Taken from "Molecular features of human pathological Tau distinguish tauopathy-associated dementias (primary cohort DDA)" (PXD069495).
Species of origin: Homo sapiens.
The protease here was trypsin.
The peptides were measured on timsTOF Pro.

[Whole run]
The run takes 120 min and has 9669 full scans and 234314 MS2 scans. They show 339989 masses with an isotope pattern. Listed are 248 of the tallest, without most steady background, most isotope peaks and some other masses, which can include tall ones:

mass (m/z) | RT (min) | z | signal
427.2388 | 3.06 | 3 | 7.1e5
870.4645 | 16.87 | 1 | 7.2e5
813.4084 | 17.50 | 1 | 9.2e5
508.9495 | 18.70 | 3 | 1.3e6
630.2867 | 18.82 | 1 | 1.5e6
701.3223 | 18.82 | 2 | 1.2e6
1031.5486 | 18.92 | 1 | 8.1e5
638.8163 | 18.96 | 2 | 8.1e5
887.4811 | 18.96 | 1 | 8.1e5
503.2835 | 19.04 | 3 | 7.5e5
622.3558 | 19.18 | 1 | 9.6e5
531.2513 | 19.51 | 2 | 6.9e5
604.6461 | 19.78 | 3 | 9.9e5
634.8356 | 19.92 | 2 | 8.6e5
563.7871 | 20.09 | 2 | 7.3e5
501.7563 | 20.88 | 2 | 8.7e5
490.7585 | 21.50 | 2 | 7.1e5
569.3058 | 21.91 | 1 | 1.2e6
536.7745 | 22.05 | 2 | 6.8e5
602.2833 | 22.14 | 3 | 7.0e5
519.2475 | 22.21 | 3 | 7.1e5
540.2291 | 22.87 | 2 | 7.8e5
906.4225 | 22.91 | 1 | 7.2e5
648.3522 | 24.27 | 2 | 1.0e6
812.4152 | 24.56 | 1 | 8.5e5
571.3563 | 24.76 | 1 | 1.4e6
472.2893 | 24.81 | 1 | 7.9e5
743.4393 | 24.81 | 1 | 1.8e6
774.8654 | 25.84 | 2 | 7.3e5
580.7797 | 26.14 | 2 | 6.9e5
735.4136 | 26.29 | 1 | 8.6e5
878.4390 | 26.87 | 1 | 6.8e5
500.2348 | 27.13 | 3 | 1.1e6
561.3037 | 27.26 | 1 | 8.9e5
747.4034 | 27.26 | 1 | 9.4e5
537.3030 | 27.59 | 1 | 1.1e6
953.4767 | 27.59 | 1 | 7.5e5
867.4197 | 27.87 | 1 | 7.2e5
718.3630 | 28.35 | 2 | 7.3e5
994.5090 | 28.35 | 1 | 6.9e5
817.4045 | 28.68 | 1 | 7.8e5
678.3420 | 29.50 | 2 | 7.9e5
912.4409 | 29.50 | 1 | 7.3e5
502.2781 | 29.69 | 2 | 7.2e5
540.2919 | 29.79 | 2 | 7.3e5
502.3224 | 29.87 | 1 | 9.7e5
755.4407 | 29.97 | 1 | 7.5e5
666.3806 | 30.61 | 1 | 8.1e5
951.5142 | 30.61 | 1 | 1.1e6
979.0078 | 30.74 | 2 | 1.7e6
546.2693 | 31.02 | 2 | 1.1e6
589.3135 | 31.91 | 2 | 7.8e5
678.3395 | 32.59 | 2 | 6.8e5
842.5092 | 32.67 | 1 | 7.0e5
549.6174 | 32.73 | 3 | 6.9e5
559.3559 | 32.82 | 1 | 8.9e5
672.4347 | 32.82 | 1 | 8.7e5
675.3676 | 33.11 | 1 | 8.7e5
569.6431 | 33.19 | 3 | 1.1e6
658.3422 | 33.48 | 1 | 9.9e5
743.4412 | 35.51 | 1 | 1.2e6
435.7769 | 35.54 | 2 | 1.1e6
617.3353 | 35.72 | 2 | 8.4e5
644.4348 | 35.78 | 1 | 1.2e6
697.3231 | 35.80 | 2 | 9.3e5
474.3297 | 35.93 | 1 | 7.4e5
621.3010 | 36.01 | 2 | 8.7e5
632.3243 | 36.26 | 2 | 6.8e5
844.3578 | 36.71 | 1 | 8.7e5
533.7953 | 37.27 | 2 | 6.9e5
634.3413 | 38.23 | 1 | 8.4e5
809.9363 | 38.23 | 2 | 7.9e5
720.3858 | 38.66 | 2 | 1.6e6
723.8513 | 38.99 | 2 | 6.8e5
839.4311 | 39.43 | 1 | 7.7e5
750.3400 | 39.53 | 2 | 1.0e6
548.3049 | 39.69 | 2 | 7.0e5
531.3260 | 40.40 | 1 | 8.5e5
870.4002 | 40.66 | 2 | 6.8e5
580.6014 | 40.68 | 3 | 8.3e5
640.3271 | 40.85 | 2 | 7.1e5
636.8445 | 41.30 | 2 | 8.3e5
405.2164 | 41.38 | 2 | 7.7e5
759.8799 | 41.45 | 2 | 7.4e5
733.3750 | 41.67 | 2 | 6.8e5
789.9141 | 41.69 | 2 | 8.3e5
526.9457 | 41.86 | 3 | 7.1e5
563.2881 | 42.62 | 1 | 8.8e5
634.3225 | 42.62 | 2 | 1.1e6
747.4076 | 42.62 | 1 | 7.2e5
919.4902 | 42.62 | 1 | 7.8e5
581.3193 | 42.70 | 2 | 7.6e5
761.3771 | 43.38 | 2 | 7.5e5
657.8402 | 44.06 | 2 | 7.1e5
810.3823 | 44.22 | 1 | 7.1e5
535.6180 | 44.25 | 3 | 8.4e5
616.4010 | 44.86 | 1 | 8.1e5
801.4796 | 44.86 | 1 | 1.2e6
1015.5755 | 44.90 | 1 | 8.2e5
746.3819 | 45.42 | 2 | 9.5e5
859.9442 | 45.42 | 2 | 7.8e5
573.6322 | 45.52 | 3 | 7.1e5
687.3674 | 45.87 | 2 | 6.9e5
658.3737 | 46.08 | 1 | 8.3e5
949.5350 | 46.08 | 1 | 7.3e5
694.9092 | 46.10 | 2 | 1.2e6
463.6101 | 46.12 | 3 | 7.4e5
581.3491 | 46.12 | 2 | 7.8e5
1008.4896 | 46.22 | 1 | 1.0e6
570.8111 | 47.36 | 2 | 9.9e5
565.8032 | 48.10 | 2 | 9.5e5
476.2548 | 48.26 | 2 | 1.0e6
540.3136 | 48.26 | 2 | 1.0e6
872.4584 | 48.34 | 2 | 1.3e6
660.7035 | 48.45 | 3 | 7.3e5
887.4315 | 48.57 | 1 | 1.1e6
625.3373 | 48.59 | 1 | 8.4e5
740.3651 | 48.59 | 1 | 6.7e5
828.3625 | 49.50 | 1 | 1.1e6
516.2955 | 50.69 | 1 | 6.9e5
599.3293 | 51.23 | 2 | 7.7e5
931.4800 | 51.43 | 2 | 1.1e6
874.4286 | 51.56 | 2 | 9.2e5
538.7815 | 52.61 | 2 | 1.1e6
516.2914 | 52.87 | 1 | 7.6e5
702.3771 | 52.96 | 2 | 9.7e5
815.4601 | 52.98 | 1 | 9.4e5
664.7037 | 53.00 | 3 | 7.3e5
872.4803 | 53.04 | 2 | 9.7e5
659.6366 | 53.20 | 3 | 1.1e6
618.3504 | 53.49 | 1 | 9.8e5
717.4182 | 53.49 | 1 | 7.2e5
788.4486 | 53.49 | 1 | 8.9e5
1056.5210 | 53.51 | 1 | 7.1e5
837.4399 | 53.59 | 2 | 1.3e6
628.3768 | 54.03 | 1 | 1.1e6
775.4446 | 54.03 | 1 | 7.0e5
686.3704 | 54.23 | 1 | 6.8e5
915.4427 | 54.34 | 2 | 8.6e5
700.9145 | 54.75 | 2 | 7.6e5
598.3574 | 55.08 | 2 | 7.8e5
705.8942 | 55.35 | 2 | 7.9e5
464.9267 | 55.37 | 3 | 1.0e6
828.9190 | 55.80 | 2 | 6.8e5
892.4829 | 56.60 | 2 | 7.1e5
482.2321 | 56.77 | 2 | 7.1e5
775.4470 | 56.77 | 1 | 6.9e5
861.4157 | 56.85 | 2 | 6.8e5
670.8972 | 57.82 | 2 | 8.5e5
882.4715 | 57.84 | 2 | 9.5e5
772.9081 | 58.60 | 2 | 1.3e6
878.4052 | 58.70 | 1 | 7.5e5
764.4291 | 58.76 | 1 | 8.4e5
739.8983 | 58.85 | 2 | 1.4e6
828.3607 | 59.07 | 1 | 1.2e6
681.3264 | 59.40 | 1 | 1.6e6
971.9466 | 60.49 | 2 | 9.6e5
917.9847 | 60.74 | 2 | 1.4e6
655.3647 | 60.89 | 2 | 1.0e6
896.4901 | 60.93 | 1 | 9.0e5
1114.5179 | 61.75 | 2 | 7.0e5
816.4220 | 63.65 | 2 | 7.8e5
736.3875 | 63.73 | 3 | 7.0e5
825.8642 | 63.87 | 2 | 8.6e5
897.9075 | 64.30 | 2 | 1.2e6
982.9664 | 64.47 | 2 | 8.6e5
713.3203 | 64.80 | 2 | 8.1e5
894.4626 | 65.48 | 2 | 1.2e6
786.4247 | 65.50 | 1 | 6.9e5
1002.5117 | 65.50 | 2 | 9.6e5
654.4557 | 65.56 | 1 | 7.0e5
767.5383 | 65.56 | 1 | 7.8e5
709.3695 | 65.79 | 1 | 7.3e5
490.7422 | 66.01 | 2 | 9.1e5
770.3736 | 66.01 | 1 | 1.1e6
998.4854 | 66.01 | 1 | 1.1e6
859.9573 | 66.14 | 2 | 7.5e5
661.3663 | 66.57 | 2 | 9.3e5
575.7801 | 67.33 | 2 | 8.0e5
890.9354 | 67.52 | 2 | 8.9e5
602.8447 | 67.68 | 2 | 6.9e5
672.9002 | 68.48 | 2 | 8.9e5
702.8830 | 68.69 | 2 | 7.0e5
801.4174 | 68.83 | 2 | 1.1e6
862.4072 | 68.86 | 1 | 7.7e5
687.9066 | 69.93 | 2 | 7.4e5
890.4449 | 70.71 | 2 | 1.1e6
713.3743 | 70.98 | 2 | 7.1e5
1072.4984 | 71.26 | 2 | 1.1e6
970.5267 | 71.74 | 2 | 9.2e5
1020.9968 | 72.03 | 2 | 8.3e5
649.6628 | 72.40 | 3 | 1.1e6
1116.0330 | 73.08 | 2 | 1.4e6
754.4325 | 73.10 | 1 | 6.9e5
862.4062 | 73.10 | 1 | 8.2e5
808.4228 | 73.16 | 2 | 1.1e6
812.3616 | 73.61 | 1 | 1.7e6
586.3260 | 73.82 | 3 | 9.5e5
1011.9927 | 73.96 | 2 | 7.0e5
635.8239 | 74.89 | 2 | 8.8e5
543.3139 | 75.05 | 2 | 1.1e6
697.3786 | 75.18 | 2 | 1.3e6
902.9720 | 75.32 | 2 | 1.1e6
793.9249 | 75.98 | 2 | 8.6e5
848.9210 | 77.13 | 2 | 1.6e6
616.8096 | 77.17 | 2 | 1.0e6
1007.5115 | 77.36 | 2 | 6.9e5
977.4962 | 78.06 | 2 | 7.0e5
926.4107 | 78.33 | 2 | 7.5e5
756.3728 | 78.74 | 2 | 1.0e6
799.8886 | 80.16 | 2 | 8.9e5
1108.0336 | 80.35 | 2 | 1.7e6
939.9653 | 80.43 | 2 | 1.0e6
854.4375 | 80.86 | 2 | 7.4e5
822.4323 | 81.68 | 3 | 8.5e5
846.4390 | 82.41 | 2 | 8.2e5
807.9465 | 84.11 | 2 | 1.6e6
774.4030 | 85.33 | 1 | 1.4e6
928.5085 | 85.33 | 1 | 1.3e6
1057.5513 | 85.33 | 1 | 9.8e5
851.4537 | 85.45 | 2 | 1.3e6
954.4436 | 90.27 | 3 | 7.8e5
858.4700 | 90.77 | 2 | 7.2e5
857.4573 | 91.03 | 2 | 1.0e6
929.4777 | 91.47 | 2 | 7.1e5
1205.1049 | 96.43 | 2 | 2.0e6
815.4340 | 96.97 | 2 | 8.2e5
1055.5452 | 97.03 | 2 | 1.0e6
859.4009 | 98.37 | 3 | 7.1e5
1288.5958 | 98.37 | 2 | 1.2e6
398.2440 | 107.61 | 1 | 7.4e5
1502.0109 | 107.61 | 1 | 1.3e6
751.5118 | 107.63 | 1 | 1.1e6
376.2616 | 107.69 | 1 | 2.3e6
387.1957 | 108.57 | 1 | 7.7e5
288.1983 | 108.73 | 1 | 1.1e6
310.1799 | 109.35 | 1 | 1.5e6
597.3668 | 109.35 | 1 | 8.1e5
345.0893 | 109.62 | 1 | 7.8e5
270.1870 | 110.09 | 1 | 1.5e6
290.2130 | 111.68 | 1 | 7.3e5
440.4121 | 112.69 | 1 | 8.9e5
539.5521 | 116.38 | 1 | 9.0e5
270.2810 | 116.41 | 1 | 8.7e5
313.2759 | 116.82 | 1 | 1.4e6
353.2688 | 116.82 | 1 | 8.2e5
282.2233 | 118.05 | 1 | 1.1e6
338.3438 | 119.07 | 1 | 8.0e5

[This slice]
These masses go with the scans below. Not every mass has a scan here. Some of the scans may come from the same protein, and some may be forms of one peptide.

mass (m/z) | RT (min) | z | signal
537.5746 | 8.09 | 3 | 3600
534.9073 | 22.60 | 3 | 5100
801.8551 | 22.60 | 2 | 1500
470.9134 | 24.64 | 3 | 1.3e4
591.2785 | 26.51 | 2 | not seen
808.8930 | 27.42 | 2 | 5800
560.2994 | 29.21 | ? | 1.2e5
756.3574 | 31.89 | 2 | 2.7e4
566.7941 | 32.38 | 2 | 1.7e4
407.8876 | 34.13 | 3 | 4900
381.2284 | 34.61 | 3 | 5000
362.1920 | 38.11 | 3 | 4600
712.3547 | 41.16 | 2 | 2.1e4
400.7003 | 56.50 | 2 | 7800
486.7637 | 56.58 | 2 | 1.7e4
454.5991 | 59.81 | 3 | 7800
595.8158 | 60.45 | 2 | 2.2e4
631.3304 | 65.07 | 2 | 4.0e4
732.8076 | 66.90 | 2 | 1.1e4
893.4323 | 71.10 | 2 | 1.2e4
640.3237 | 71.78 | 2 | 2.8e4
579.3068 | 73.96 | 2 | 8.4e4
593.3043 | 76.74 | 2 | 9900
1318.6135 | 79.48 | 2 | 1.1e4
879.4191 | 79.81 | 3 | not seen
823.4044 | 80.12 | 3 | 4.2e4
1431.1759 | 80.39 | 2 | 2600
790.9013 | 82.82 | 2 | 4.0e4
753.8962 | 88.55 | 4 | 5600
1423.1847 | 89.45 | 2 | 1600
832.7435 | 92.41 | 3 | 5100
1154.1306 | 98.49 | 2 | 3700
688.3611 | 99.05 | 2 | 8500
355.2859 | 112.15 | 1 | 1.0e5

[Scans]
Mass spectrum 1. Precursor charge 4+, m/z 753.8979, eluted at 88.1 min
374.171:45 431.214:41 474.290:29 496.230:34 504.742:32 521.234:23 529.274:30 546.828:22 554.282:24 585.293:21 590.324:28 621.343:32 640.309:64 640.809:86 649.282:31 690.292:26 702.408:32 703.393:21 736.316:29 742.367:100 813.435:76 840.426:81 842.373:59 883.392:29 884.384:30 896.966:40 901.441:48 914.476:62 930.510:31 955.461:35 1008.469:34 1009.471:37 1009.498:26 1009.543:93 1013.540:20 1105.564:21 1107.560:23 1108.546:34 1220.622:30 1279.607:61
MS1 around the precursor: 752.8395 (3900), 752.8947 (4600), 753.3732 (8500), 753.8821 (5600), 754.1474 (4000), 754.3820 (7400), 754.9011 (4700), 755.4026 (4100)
Top hit: not identified

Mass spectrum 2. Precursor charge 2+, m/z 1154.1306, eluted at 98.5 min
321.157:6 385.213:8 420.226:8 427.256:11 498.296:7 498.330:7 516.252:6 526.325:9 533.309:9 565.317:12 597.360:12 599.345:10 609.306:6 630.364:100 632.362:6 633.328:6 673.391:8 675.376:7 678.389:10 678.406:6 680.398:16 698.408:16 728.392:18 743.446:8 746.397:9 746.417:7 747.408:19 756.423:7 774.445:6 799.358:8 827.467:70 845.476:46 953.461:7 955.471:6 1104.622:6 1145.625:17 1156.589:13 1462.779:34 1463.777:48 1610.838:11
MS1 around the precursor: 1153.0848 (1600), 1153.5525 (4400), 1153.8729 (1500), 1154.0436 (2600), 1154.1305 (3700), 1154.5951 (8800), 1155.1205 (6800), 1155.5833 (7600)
Top hit: VLVDVATFPVYTMGAIPIVC[+71.0371]K
Estimated confidence: 99%
Next best: n/a
Peak labels: 321.157 is y(2); 420.226 is y(3); 427.256 is b(4); 498.330 is a(5); 526.325 is b(5); 533.309 is y(4); 597.360 is b(6); 630.364 is y(5); 680.398 is b(7)-H2O; 698.408 is b(7); 743.446 is y(6); 827.467 is b(8)-H2O; 845.476 is b(8); 1145.625 is p-NH3^2; 1462.779 is y(13); 1463.777 is y(13) M+1

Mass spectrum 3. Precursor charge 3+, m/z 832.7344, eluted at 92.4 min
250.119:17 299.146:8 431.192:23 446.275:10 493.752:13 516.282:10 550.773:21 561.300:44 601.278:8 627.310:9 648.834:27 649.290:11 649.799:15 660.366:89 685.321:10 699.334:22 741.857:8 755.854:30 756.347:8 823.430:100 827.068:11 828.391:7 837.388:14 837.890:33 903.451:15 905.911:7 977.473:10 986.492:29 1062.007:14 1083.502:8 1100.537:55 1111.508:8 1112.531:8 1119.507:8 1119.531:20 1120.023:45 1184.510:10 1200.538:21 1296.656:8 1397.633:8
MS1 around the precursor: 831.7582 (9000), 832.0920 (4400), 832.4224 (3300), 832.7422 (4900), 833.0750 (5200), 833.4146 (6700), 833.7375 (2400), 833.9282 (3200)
Top hit: [+27.9949]-FVDGLMIHSGDPVNYYVDTAVR
Estimated confidence: 25%
Next best: anything else (75%)
Peak labels: 446.275 is y(4); 493.752 is y(8)^2; 550.773 is y(9)^2; 561.300 is y(5); 648.834 is y(11)^2; 649.290 is b(12)^2; 660.366 is y(6); 755.854 is b(14)^2; 823.430 is y(7); 827.068 is p-NH3^3; 837.388 is b(15)^2; 837.890 is y(15)-H2O^2; 903.451 is y(16)^2; 986.492 is y(8); 1083.502 is y(9)-NH3; 1100.537 is y(9); 1200.538 is b(11); 1296.656 is y(11)

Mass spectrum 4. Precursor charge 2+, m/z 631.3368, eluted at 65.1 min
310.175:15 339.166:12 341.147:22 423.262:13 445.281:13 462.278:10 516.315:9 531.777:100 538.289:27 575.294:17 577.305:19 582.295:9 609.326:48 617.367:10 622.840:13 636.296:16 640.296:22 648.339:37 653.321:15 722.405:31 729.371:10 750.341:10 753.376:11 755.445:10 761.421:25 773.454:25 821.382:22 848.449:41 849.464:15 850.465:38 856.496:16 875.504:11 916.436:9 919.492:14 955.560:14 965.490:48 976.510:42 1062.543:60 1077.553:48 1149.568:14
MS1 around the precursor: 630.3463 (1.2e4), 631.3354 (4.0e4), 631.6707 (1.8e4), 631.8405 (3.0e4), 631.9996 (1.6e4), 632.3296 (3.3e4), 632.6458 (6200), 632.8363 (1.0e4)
Top hit: AITGASLADIMAK
Estimated confidence: 90%
Next best: n/a
Peak labels: 462.278 is y(4); 577.305 is y(5); 622.840 is p-NH3^2; 648.339 is y(6); 761.421 is y(7); 848.449 is y(8); 919.492 is y(9); 976.510 is y(10); 1077.553 is y(11)

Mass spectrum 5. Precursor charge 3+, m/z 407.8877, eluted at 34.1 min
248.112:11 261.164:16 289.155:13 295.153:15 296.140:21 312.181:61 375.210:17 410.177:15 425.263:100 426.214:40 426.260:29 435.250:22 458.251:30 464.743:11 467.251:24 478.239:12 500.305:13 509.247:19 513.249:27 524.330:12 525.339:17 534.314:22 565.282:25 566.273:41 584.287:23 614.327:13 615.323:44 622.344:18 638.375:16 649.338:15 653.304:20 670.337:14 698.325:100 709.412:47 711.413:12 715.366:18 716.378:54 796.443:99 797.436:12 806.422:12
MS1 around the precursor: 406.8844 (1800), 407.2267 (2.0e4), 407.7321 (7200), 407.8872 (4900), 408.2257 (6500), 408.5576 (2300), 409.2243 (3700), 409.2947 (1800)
Top hit: [+27.9949]-FLHSQGLVHR
Estimated confidence: 85%
Next best: anything else (15%)
Peak labels: 289.155 is b(2); 295.153 is y(2)-NH3; 312.181 is y(2); 410.177 is int. HSQG; 426.214 is b(3); 458.251 is y(8)-H2O^2; 467.251 is y(8)^2; 513.249 is b(4); 524.330 is y(4); 698.325 is b(6); 709.412 is y(6); 796.443 is y(7)

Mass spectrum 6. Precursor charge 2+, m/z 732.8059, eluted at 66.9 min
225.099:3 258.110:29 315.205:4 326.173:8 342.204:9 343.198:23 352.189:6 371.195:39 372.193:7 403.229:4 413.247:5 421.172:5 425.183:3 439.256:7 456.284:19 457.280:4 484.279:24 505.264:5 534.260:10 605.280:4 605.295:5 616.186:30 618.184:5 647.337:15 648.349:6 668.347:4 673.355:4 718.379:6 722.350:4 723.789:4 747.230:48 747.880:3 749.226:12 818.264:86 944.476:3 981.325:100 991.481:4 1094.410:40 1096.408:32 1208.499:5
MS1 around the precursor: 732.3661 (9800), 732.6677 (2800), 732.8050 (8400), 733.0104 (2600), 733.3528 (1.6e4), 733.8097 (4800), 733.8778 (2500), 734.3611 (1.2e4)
Top hit: unassigned

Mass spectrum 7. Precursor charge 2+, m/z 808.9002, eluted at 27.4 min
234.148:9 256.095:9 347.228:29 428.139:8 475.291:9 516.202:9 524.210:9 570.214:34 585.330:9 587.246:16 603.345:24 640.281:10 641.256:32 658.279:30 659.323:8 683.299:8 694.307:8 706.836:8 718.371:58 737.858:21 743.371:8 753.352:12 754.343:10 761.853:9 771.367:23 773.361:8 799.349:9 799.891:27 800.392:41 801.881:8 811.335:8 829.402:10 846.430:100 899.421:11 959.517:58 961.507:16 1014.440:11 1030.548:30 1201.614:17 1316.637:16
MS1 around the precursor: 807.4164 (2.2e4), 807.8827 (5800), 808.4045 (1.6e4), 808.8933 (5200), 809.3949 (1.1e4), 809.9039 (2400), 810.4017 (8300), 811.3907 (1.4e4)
Top hit: AAGTDGNALQDQQLSK
Estimated confidence: 99%
Next best: n/a
Peak labels: 234.148 is y(2); 347.228 is y(3); 475.291 is y(4); 570.214 is b(7)-NH3; 585.330 is y(5)-H2O; 587.246 is b(7); 603.345 is y(5); 641.256 is b(8)-NH3; 658.279 is b(8); 718.371 is y(6); 737.858 is y(14)^2; 743.371 is a(9); 753.352 is b(9)-H2O; 754.343 is b(9)-NH3; 771.367 is b(9); 799.891 is p-H2O^2; 800.392 is p-NH3^2; 829.402 is y(7)-NH3; 846.430 is y(7); 899.421 is b(10); 959.517 is y(8); 1014.440 is b(11); 1030.548 is y(9); 1201.614 is y(11); 1316.637 is y(12)

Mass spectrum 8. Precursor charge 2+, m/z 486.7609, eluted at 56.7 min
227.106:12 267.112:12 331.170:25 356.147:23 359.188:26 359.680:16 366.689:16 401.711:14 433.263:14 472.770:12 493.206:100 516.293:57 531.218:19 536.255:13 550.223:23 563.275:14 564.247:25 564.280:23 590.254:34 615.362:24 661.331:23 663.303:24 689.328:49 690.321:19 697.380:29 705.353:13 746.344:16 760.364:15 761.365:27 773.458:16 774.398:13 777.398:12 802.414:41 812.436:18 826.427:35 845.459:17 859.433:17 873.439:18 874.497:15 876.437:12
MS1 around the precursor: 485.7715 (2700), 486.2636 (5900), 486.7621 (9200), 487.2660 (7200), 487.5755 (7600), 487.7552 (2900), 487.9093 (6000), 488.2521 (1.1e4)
Top hit: unassigned

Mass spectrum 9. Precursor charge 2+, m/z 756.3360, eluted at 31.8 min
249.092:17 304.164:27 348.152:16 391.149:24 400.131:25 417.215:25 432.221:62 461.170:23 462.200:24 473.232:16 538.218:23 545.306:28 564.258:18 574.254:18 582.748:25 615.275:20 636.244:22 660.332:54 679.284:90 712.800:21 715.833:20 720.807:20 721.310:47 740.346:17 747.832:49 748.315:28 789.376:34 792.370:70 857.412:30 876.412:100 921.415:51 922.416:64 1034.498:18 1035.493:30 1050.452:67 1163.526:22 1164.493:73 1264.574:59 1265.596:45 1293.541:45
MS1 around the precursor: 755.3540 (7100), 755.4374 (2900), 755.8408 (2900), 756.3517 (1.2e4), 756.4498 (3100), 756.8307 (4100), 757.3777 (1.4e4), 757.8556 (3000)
Top hit: AFENC[+71.0371]SEDLQER
Estimated confidence: 99%
Next best: n/a
Peak labels: 304.164 is y(2); 348.152 is b(3); 432.221 is y(3); 462.200 is b(4); 545.306 is y(4); 582.748 is y(9)^2; 636.244 is b(5); 660.332 is y(5); 720.807 is y(11)^2; 789.376 is y(6); 876.412 is y(7); 1050.452 is y(8); 1164.493 is y(9); 1293.541 is y(10)
Looks chimeric with: TM[+15.9949]TELEIDM[+15.9949]NQR, 2+, precursor 756.85. Ions: 249.092 is b(2); 564.258 is y(4); 679.284 is y(5); 721.310 is b(6); 792.370 is y(6); 921.415 is y(7); 1034.498 is y(8)

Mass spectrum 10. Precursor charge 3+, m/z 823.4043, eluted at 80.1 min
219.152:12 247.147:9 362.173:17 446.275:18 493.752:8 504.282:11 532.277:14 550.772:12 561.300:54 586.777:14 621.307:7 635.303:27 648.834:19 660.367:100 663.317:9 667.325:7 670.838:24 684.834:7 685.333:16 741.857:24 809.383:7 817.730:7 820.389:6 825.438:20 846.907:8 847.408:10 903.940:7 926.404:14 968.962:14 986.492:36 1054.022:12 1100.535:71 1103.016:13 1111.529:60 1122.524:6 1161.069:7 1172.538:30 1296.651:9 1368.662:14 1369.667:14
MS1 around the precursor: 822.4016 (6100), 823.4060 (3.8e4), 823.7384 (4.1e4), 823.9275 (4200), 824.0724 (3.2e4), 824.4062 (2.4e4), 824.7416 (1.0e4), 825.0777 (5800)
Top hit: FVDGLMIHSGDPVNYYVDTAVR
Estimated confidence: 99%
Next best: n/a
Peak labels: 219.152 is a(2); 247.147 is b(2); 362.173 is b(3); 446.275 is y(4); 493.752 is y(8)^2; 504.282 is a(5); 532.277 is b(5); 550.772 is y(9)^2; 561.300 is y(5); 586.777 is b(11)^2; 635.303 is b(12)^2; 648.834 is y(11)^2; 660.367 is y(6); 663.317 is b(6); 684.834 is b(13)^2; 741.857 is b(14)^2; 817.730 is p-NH3^3; 846.907 is y(15)^2; 847.408 is y(15)^2 M+1; 968.962 is y(17)^2; 986.492 is y(8); 1054.022 is y(19)^2; 1100.535 is y(9); 1103.016 is y(20)-NH3^2; 1111.529 is y(20)^2; 1161.069 is y(21)^2; 1172.538 is b(11); 1296.651 is y(11); 1368.662 is b(13); 1369.667 is b(13) M+1

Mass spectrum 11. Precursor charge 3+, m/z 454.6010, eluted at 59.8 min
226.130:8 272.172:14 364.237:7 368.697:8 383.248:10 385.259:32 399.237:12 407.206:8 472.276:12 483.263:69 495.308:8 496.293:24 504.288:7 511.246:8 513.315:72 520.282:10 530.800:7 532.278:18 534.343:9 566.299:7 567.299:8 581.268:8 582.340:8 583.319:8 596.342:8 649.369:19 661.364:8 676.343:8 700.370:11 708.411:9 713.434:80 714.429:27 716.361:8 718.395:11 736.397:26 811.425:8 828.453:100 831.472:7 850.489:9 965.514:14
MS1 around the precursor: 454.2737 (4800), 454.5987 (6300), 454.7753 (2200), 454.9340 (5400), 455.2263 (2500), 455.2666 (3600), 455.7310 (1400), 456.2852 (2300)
Top hit: GLLLHDSIQIPR
Estimated confidence: 99%
Next best: n/a
Peak labels: 272.172 is y(2); 364.237 is int. LLH; 368.697 is b(7)^2; 385.259 is y(3); 483.263 is y(8)^2; 495.308 is y(4)-H2O; 496.293 is y(4)-NH3; 513.315 is y(4); 530.800 is y(9)-H2O^2; 534.343 is b(5); 596.342 is y(10)^2; 649.369 is b(6); 713.434 is y(6); 718.395 is b(7)-H2O; 736.397 is b(7); 811.425 is y(7)-NH3; 828.453 is y(7); 831.472 is b(8)-H2O; 965.514 is y(8)

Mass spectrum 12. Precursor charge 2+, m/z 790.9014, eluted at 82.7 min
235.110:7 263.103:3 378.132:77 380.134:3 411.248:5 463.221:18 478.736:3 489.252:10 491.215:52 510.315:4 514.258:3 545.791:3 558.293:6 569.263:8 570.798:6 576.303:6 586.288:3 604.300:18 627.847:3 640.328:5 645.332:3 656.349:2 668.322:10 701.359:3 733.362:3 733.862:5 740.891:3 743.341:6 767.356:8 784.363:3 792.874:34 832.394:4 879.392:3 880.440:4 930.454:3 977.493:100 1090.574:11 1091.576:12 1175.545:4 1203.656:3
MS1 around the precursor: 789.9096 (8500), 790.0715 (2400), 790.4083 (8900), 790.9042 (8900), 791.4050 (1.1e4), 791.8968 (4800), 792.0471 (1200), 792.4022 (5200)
Top hit: no peptide assigned

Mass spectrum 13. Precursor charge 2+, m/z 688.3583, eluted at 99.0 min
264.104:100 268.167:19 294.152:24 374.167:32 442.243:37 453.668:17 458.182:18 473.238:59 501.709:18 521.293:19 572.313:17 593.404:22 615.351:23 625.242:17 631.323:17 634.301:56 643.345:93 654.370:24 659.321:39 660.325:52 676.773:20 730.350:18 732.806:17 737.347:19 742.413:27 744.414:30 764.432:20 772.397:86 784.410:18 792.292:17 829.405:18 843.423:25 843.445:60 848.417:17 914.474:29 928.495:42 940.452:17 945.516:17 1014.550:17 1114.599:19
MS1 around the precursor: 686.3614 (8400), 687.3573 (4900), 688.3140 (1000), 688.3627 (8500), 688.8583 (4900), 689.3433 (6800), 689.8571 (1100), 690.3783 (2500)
Top hit: VAVPEFVWLAAC[+71.0371]
Estimated confidence: 75%
Next best: anything else (25%)
Peak labels: 264.104 is y(2); 268.167 is int. AVP; 442.243 is int. WLAA; 473.238 is int. VPEF; 615.351 is a(6); 634.301 is y(5); 643.345 is b(6); 659.321 is int. PEFVW; 742.413 is b(7); 772.397 is int. PEFVWL; 928.495 is b(8)

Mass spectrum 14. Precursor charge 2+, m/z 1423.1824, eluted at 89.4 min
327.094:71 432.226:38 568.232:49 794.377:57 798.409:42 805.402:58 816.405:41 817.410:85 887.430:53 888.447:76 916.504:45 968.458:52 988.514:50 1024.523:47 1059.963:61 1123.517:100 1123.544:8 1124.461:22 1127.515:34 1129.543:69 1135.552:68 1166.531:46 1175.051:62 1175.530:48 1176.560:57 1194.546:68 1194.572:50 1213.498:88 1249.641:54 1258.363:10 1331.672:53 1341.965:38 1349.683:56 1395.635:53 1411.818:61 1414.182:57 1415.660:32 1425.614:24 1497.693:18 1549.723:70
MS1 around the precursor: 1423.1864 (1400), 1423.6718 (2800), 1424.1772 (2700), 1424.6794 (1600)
Top hit: SLSSDVQVATFTLTNSAPMTQSFQER
Estimated confidence: 75%
Next best: anything else (25%)
Peak labels: 432.226 is y(3); 794.377 is y(6); 798.409 is b(8)-H2O; 816.405 is b(8); 887.430 is b(9); 988.514 is b(10); 1123.517 is y(9); 1135.552 is b(11); 1176.560 is y(10)-H2O; 1194.546 is y(10); 1331.672 is b(13)-H2O; 1349.683 is b(13); 1395.635 is y(12); 1414.182 is p-H2O^2

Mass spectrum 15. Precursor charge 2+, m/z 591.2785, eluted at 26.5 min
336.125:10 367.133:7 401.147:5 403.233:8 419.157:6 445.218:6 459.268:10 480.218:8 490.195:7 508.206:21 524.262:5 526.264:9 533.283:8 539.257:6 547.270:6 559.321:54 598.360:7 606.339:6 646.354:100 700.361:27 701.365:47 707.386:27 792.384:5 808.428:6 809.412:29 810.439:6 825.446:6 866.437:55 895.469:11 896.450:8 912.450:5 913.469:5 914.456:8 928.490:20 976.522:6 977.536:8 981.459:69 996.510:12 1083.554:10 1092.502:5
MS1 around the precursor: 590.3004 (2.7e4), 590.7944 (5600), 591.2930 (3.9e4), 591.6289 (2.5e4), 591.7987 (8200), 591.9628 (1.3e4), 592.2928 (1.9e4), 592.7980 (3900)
Top hit: AEDGYSGVEVR
Estimated confidence: 99%
Next best: n/a
Peak labels: 403.233 is y(3); 559.321 is y(5); 646.354 is y(6); 792.384 is y(7)-NH3; 809.412 is y(7); 866.437 is y(8); 981.459 is y(9); 1092.502 is y(10)-H2O

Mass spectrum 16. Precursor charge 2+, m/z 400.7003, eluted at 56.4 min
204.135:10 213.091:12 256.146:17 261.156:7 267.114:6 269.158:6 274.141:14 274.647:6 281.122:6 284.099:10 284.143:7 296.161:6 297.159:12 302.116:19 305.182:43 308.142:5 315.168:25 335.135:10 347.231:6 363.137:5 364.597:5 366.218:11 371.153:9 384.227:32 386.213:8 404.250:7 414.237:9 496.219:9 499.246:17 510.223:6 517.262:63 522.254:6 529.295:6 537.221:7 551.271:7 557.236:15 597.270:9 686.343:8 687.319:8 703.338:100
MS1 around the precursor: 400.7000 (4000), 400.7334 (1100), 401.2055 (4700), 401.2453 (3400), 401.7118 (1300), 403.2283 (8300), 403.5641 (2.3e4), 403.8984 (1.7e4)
Top hit: PWDPTGK
Estimated confidence: 75%
Next best: anything else (25%)
Peak labels: 204.135 is y(2); 256.146 is a(2); 284.143 is b(2); 302.116 is int. WD; 305.182 is y(3); 384.227 is y(4)-H2O; 496.219 is b(4); 499.246 is y(5)-H2O; 517.262 is y(5); 597.270 is b(5); 703.338 is y(6)

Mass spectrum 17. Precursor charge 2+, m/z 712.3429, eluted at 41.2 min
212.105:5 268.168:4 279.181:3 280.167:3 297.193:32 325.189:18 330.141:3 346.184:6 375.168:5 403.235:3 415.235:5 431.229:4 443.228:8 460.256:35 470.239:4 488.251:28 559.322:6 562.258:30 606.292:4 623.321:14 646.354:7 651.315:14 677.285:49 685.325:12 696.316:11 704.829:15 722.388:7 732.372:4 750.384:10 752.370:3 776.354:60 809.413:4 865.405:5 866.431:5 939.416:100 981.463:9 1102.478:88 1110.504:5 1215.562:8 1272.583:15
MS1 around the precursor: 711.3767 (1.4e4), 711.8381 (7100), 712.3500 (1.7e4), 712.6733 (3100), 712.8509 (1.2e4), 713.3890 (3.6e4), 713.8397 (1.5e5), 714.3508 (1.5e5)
Compared with scan 15, this peptide measures about 242.13 Da heavier. The peaks in common include scan 15's y(3), y(5), y(6), y(7), y(8) and y(9).
Top hit: ELAEDGYSGVEVR
Estimated confidence: 85%
Next best: anything else (15%)
Peak labels: 403.235 is y(3); 559.322 is y(5); 646.354 is y(6); 809.413 is y(7); 866.431 is y(8); 981.463 is y(9); 1110.504 is y(10)

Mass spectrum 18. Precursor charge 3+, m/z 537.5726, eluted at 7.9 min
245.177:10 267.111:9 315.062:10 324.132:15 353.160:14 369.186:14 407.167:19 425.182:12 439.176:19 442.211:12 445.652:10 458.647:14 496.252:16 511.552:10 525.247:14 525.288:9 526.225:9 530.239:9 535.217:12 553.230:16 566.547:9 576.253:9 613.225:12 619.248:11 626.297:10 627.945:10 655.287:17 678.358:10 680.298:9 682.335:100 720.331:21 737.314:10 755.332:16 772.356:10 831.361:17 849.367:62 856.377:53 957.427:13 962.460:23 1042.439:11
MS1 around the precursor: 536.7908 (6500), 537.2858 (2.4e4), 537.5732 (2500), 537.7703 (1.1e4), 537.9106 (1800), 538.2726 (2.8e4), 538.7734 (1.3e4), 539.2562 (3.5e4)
Top hit: GHETQTTC[+71.0371]WDHPK
Estimated confidence: 99%
Next best: n/a
Peak labels: 267.111 is int. HE; 324.132 is b(3); 407.167 is b(4)-H2O; 425.182 is b(4); 439.176 is int. WDH; 496.252 is y(4); 535.217 is b(5)-H2O; 553.230 is b(5); 682.335 is y(5); 737.314 is b(7)-H2O; 755.332 is b(7); 856.377 is y(6); 957.427 is y(7)

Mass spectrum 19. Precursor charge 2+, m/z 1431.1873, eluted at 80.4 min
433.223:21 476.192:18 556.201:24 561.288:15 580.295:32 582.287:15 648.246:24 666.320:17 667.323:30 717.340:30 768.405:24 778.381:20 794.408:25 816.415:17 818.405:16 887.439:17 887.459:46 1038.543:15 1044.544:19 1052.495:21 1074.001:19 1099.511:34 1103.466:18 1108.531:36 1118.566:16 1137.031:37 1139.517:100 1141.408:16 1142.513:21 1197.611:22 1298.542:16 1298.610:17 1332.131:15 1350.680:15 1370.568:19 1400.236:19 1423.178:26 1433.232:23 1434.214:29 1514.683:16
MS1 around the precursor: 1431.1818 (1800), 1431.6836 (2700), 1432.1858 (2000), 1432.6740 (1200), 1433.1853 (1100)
Top hit: SLSSDVQVATFTLTNSAPM[+15.9949]TQSFQER
Estimated confidence: 55%
Next best: SLSSDVQVATFTLTNSAP[+15.9949]MTQSFQER (5%); anything else (40%)
Peak labels, assuming the first: 561.288 is y(4)-H2O; 666.320 is y(5); 717.340 is b(7); 816.415 is b(8); 887.439 is b(9); 1137.031 is y(20)^2; 1139.517 is y(9)

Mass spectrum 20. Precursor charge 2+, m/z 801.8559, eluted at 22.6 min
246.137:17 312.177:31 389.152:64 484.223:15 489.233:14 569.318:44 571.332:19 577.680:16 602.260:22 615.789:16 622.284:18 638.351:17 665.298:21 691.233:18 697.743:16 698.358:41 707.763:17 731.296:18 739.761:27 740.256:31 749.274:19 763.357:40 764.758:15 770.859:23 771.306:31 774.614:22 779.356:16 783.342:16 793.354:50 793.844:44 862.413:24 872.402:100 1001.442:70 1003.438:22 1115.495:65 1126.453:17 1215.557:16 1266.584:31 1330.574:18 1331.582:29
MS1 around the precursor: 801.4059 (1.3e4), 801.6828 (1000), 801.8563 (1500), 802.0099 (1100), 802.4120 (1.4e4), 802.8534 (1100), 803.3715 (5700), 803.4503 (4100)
Top hit: C[+71.0371]VDVNEC[+71.0371]ETGVHR
Estimated confidence: 99%
Next best: n/a
Peak labels: 312.177 is y(2); 389.152 is b(3); 569.318 is y(5); 602.260 is b(5); 665.298 is y(11)^2; 698.358 is y(6); 731.296 is b(6); 793.354 is p-NH3^2; 872.402 is y(7); 1001.442 is y(8); 1115.495 is y(9)

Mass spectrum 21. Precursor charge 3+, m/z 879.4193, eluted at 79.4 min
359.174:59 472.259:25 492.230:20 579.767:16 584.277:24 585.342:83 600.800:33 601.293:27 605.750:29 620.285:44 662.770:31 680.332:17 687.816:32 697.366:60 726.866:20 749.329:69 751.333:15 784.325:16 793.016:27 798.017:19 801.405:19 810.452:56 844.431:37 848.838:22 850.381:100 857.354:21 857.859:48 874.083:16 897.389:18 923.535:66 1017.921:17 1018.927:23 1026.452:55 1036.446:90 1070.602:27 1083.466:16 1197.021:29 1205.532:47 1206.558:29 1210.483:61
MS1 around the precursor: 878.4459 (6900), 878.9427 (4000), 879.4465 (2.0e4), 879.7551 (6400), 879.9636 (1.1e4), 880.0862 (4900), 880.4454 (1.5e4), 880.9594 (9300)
Top hit: LLPFNPQLFQNNC[+71.0371]GETEQDTEK
Estimated confidence: 99%
Next best: n/a
Peak labels: 492.230 is y(4); 585.342 is b(5); 605.750 is y(10)^2; 620.285 is y(5); 662.770 is y(11)^2; 697.366 is int. PFNPQL; 749.329 is y(6); 810.452 is b(7); 848.838 is y(14)-NH3^2; 850.381 is y(7); 857.354 is y(14)^2; 923.535 is b(8); 1026.452 is y(17)^2; 1036.446 is y(9); 1070.602 is b(9); 1083.466 is y(18)^2; 1197.021 is y(20)-NH3^2; 1205.532 is y(20)^2; 1210.483 is y(10)

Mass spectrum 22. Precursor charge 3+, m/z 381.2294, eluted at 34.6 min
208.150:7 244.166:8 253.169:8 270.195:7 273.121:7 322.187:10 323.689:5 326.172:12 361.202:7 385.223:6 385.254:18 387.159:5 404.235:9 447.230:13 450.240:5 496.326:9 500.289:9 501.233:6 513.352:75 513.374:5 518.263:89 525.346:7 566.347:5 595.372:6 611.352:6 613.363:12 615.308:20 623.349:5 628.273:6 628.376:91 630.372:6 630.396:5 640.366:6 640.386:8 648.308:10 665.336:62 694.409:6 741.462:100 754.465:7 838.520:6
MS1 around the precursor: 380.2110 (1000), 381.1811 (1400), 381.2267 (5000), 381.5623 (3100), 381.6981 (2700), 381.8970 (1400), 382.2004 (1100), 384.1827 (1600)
Top hit: NSVVIPDLRK as its M+1 isotope
Estimated confidence: 35%
Next best: LLQRLLDDR (5%); anything else (60%)
Peak labels, assuming the first: 326.172 is int. IPD; 385.223 is int. DLR; 611.352 is y(5)-NH3; 628.376 is y(5); 741.462 is y(6)

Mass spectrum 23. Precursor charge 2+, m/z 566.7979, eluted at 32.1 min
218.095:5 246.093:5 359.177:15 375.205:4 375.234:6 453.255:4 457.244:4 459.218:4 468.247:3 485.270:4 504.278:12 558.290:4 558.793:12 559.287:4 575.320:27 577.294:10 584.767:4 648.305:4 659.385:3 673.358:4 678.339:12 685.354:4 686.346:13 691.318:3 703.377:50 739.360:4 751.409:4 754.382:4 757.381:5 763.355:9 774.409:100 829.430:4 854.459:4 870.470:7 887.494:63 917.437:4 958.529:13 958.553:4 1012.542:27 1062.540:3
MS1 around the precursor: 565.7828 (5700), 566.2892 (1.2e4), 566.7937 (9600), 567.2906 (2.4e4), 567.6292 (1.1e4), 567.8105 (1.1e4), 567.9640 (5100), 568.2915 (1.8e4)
Top hit: C[+71.0371]AIAQAESLR
Estimated confidence: 99%
Next best: n/a
Peak labels: 218.095 is a(2); 246.093 is b(2); 359.177 is b(3); 375.234 is y(3); 504.278 is y(4); 558.290 is p-NH3^2; 575.320 is y(5); 685.354 is y(6)-H2O; 686.346 is y(6)-NH3; 703.377 is y(6); 757.381 is y(7)-NH3; 774.409 is y(7); 870.470 is y(8)-NH3; 887.494 is y(8); 958.529 is y(9)

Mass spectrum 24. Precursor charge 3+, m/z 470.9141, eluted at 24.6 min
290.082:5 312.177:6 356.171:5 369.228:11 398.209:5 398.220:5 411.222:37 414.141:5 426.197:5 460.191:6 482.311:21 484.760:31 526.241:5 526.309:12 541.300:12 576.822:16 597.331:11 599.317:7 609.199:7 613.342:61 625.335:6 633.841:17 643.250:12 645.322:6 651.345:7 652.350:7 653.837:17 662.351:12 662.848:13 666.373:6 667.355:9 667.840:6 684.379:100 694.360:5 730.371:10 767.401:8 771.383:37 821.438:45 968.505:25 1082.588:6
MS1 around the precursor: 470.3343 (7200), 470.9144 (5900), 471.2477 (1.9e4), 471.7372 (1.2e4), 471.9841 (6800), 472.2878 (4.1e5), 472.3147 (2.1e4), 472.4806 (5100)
Top hit: SGNALFHASTLHR
Estimated confidence: 99%
Next best: n/a
Peak labels: 312.177 is y(2); 356.171 is int. FHA; 398.220 is int. LFH; 411.222 is y(7)^2; 426.197 is b(5)-NH3; 484.760 is y(8)^2; 526.309 is y(4); 541.300 is y(9)^2; 576.822 is y(10)^2; 613.342 is y(5); 625.335 is y(11)-NH3^2; 633.841 is y(11)^2; 653.837 is y(12)-NH3^2; 662.351 is y(12)^2; 662.848 is y(12)^2 M+1; 666.373 is y(6)-H2O; 667.355 is y(6)-NH3; 684.379 is y(6); 821.438 is y(7); 968.505 is y(8)

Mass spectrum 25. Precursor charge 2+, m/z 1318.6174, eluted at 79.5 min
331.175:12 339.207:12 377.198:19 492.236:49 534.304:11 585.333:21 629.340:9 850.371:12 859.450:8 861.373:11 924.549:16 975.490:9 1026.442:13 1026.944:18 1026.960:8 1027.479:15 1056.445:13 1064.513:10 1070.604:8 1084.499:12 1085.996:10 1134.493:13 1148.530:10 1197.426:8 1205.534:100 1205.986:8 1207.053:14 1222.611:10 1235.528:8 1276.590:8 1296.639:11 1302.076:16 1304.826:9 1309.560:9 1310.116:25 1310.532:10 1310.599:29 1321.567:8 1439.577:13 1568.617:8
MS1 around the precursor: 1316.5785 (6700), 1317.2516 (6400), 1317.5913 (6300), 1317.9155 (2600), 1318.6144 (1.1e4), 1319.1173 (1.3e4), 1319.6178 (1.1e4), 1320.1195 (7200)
Same neutral mass as scan 21, at another charge and at about the same time. Recurring here: that scan's b(5), b(9), y(4), y(7), y(17)^2 and y(20)^2.
Top hit: LLPFNPQLFQNNC[+71.0371]GETEQDTEK
Estimated confidence: 90%
Next best: n/a
Peak labels: 377.198 is y(3); 492.236 is y(4); 585.333 is b(5); 850.371 is y(7); 1026.442 is y(17)^2; 1026.944 is y(17)^2 M+1; 1070.604 is b(9); 1205.534 is y(20)^2; 1310.116 is p-NH3^2

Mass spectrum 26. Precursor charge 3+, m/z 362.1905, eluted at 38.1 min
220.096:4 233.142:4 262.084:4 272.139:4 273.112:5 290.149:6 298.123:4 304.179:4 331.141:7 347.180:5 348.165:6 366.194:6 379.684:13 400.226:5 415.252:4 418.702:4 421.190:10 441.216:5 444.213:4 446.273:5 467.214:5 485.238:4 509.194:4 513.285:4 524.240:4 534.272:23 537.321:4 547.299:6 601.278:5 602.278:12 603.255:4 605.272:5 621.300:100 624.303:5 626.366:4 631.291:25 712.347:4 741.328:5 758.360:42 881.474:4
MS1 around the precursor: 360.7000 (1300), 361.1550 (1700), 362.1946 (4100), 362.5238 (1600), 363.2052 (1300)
Top hit: VNLHSLMDR
Estimated confidence: 99%
Next best: n/a
Peak labels: 272.139 is y(2)-H2O; 290.149 is y(2); 379.684 is y(6)^2; 421.190 is y(3); 534.272 is y(4); 621.300 is y(5); 741.328 is y(6)-NH3; 758.360 is y(6)

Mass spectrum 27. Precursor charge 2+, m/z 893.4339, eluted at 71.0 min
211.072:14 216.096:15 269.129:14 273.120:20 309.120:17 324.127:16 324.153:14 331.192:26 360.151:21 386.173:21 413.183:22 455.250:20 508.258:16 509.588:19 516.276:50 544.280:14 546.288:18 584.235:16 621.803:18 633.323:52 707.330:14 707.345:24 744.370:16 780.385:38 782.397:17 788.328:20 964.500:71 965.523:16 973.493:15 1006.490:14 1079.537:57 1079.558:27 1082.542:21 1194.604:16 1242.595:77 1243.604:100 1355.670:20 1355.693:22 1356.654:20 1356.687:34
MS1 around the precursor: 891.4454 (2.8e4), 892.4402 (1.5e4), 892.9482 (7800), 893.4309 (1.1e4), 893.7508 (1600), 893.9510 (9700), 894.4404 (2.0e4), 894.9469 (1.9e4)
Top hit: SGQSALYDALFSSQSPK
Estimated confidence: 99%
Next best: n/a
Peak labels: 216.096 is int. QS; 273.120 is b(3); 331.192 is y(3); 360.151 is b(4); 413.183 is b(5)-H2O; 516.276 is a(6); 544.280 is b(6); 546.288 is y(5); 621.803 is y(11)^2; 633.323 is y(6); 707.330 is b(7); 780.385 is y(7); 964.500 is y(9); 1006.490 is b(10); 1079.537 is y(10); 1242.595 is y(11); 1243.604 is y(11) M+1; 1355.693 is y(12); 1356.687 is y(12) M+1

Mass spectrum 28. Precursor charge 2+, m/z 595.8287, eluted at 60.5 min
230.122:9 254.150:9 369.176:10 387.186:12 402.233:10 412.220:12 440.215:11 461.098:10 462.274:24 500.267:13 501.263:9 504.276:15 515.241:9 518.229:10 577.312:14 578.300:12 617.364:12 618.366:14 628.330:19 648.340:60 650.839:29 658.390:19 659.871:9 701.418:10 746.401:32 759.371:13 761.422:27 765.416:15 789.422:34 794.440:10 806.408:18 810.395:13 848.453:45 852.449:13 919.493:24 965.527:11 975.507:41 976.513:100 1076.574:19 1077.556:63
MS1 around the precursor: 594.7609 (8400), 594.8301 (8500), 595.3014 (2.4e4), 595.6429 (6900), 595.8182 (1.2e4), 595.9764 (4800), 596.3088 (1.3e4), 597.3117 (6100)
Relative to scan 4, this peptide measures about 71.02 Da lighter. Shared peaks include scan 4's y(4), y(6), y(7), y(8), y(9), y(10) and y(11).
Top hit: ITGASLADIMAK
Estimated confidence: 99%
Next best: n/a
Peak labels: 254.150 is b(3)-H2O; 387.186 is int. SLAD; 412.220 is b(5)-H2O; 462.274 is y(4); 648.340 is y(6); 761.422 is y(7); 848.453 is y(8); 919.493 is y(9); 976.513 is y(10); 1077.556 is y(11)

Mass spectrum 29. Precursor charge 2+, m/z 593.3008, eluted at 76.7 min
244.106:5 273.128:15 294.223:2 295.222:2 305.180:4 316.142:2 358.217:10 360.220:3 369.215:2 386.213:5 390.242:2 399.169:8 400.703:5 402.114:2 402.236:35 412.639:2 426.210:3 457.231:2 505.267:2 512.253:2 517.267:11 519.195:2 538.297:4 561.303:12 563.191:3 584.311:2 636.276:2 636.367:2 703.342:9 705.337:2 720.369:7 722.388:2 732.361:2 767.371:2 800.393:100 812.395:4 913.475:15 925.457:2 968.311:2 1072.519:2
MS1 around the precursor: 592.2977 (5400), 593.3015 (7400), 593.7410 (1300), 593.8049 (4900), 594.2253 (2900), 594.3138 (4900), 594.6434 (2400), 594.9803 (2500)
Top hit: [+27.9949]-IMLPWDPTGK
Estimated confidence: 65%
Next best: anything else (35%)
Peak labels: 273.128 is b(2); 305.180 is y(3); 358.217 is a(3); 386.213 is b(3); 399.169 is int. PWD; 400.703 is y(7)^2; 402.236 is y(4); 512.253 is int. LPWD; 517.267 is y(5); 703.342 is y(6); 800.393 is y(7); 913.475 is y(8)

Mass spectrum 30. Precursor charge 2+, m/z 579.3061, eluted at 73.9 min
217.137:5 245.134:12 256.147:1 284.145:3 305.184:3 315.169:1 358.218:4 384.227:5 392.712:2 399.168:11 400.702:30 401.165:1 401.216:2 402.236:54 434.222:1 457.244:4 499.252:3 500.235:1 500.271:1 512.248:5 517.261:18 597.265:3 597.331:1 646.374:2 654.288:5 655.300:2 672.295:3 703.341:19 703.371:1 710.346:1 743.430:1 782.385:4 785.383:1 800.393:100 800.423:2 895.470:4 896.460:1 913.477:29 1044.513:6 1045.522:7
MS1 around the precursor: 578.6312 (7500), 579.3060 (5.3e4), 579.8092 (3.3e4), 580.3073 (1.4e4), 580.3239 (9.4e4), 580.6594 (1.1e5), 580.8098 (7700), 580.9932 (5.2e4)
Top hit: IMLPWDPTGK
Estimated confidence: 99%
Next best: n/a
Peak labels: 217.137 is a(2); 245.134 is b(2); 305.184 is y(3); 358.218 is b(3); 384.227 is y(4)-H2O; 399.168 is int. PWD; 400.702 is y(7)^2; 402.236 is y(4); 457.244 is y(8)^2; 499.252 is y(5)-H2O; 500.235 is y(5)-NH3; 512.248 is int. LPWD; 517.261 is y(5); 597.265 is int. PWDPT; 654.288 is int. PWDPTG; 703.341 is y(6); 782.385 is y(7)-H2O; 800.393 is y(7); 895.470 is y(8)-H2O; 896.460 is y(8)-NH3; 913.477 is y(8); 1044.513 is y(9); 1045.522 is y(9) M+1

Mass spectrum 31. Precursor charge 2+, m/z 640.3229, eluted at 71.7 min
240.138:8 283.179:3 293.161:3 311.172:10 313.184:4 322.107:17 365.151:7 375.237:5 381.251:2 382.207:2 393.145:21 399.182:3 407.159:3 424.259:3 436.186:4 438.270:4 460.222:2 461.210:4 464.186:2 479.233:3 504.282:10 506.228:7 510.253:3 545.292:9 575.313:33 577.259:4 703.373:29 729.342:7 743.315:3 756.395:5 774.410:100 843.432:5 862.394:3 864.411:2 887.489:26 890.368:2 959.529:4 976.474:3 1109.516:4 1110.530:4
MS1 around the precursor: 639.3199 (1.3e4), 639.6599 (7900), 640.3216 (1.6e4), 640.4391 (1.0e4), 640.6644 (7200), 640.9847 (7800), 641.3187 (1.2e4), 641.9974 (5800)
Against scan 23, this peptide measures about 147.05 Da heavier. Shared peaks include that scan's y(3), y(4), y(5), y(6), y(7) and y(8). Moved by the same mass: that scan's b(2) to 393.145 (b(4) here), b(3) to 506.228 (b(5) here).
Top hit: GLC[+47.9847]AIAQAESLR
Estimated confidence: 90%
Next best: n/a
Peak labels: 313.184 is int. IAQ; 322.107 is b(3); 365.151 is a(4); 375.237 is y(3); 393.145 is b(4); 407.159 is int. C[+47.9847]AIA; 504.282 is y(4); 506.228 is b(5); 575.313 is y(5); 577.259 is b(6); 703.373 is y(6); 756.395 is y(7)-H2O; 774.410 is y(7); 887.489 is y(8); 1109.516 is y(10)

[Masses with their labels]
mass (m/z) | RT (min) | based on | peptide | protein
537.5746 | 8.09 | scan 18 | GHETQTTC[+71.0371]WDHPK | a variant or close relative of DMD
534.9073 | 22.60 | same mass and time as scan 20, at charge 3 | C[+71.0371]VDVNEC[+71.0371]ETGVHR | FBLN2
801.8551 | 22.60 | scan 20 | C[+71.0371]VDVNEC[+71.0371]ETGVHR | FBLN2
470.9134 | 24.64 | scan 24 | SGNALFHASTLHR | EIF3A
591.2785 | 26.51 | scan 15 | AEDGYSGVEVR | RPS3
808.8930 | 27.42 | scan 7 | AAGTDGNALQDQQLSK | ARAP2
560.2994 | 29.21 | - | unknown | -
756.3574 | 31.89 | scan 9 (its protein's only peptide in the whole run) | AFENC[+71.0371]SEDLQER | CBR3 (rests on one peptide)
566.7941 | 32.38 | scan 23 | C[+71.0371]AIAQAESLR | RPS3
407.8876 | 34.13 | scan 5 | [+27.9949]-FLHSQGLVHR | DSTYK
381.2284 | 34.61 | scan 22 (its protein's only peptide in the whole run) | NSVVIPDLRK as its M+1 isotope (only a guess) | ROBO1, if the peptide is right (rests on one peptide)
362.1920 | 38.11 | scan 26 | VNLHSLMDR | ENDOD1
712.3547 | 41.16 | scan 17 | ELAEDGYSGVEVR | RPS3
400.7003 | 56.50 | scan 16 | PWDPTGK (uncertain) | RPS3, if the peptide is right
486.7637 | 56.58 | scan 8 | unknown | -
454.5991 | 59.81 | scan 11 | GLLLHDSIQIPR | DMD
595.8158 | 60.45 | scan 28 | ITGASLADIMAK | RPL24
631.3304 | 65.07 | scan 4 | AITGASLADIMAK | RPL24
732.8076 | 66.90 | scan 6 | unknown | -
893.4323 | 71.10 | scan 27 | SGQSALYDALFSSQSPK | RANBP2 (or a close relative)
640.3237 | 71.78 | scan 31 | GLC[+47.9847]AIAQAESLR | RPS3
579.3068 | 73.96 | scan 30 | IMLPWDPTGK | RPS3
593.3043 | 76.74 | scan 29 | [+27.9949]-IMLPWDPTGK (uncertain) | RPS3, if the peptide is right
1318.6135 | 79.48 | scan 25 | LLPFNPQLFQNNC[+71.0371]GETEQDTEK | ENDOD1
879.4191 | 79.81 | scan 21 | LLPFNPQLFQNNC[+71.0371]GETEQDTEK | ENDOD1
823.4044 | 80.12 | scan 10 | FVDGLMIHSGDPVNYYVDTAVR | RPS3
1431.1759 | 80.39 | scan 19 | SLSSDVQVATFTLTNSAPM[+15.9949]TQSFQER (uncertain) | ENDOD1, if the peptide is right
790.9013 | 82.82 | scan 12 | unknown | -
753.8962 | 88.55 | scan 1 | unknown | -
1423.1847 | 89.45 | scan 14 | SLSSDVQVATFTLTNSAPMTQSFQER (uncertain) | ENDOD1, if the peptide is right
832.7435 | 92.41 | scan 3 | [+27.9949]-FVDGLMIHSGDPVNYYVDTAVR (only a guess) | RPS3, if the peptide is right
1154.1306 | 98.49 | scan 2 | VLVDVATFPVYTMGAIPIVC[+71.0371]K | ENDOD1
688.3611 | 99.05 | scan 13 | VAVPEFVWLAAC[+71.0371] (uncertain) | ENDOD1, if the peptide is right
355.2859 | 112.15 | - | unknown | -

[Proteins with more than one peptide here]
- Scans 2, 21, 25 and 26: 3 peptides of Endonuclease domain-containing 1 protein (ENDOD1, O94919). These scans cover residues 176-184, 257-278 and 433-453 of its 500 residues. Scans 13, 14 and 19 may belong here too.
- Scans 4 and 28: 2 peptides of Large ribosomal subunit protein eL24 (RPL24, P83731). These scans cover residues 81-93 of its 157 residues.
- Scans 10, 15, 17, 23, 30 and 31: 6 peptides of Small ribosomal subunit protein uS3 (RPS3, P23396). These scans cover residues 28-40, 95-106, 152-173 and 188-197 of its 243 residues. Scans 3, 16 and 29 may belong here too.
- Scans 11 and 18: 2 peptides of Dystrophin (DMD, P11532) or of its close relatives.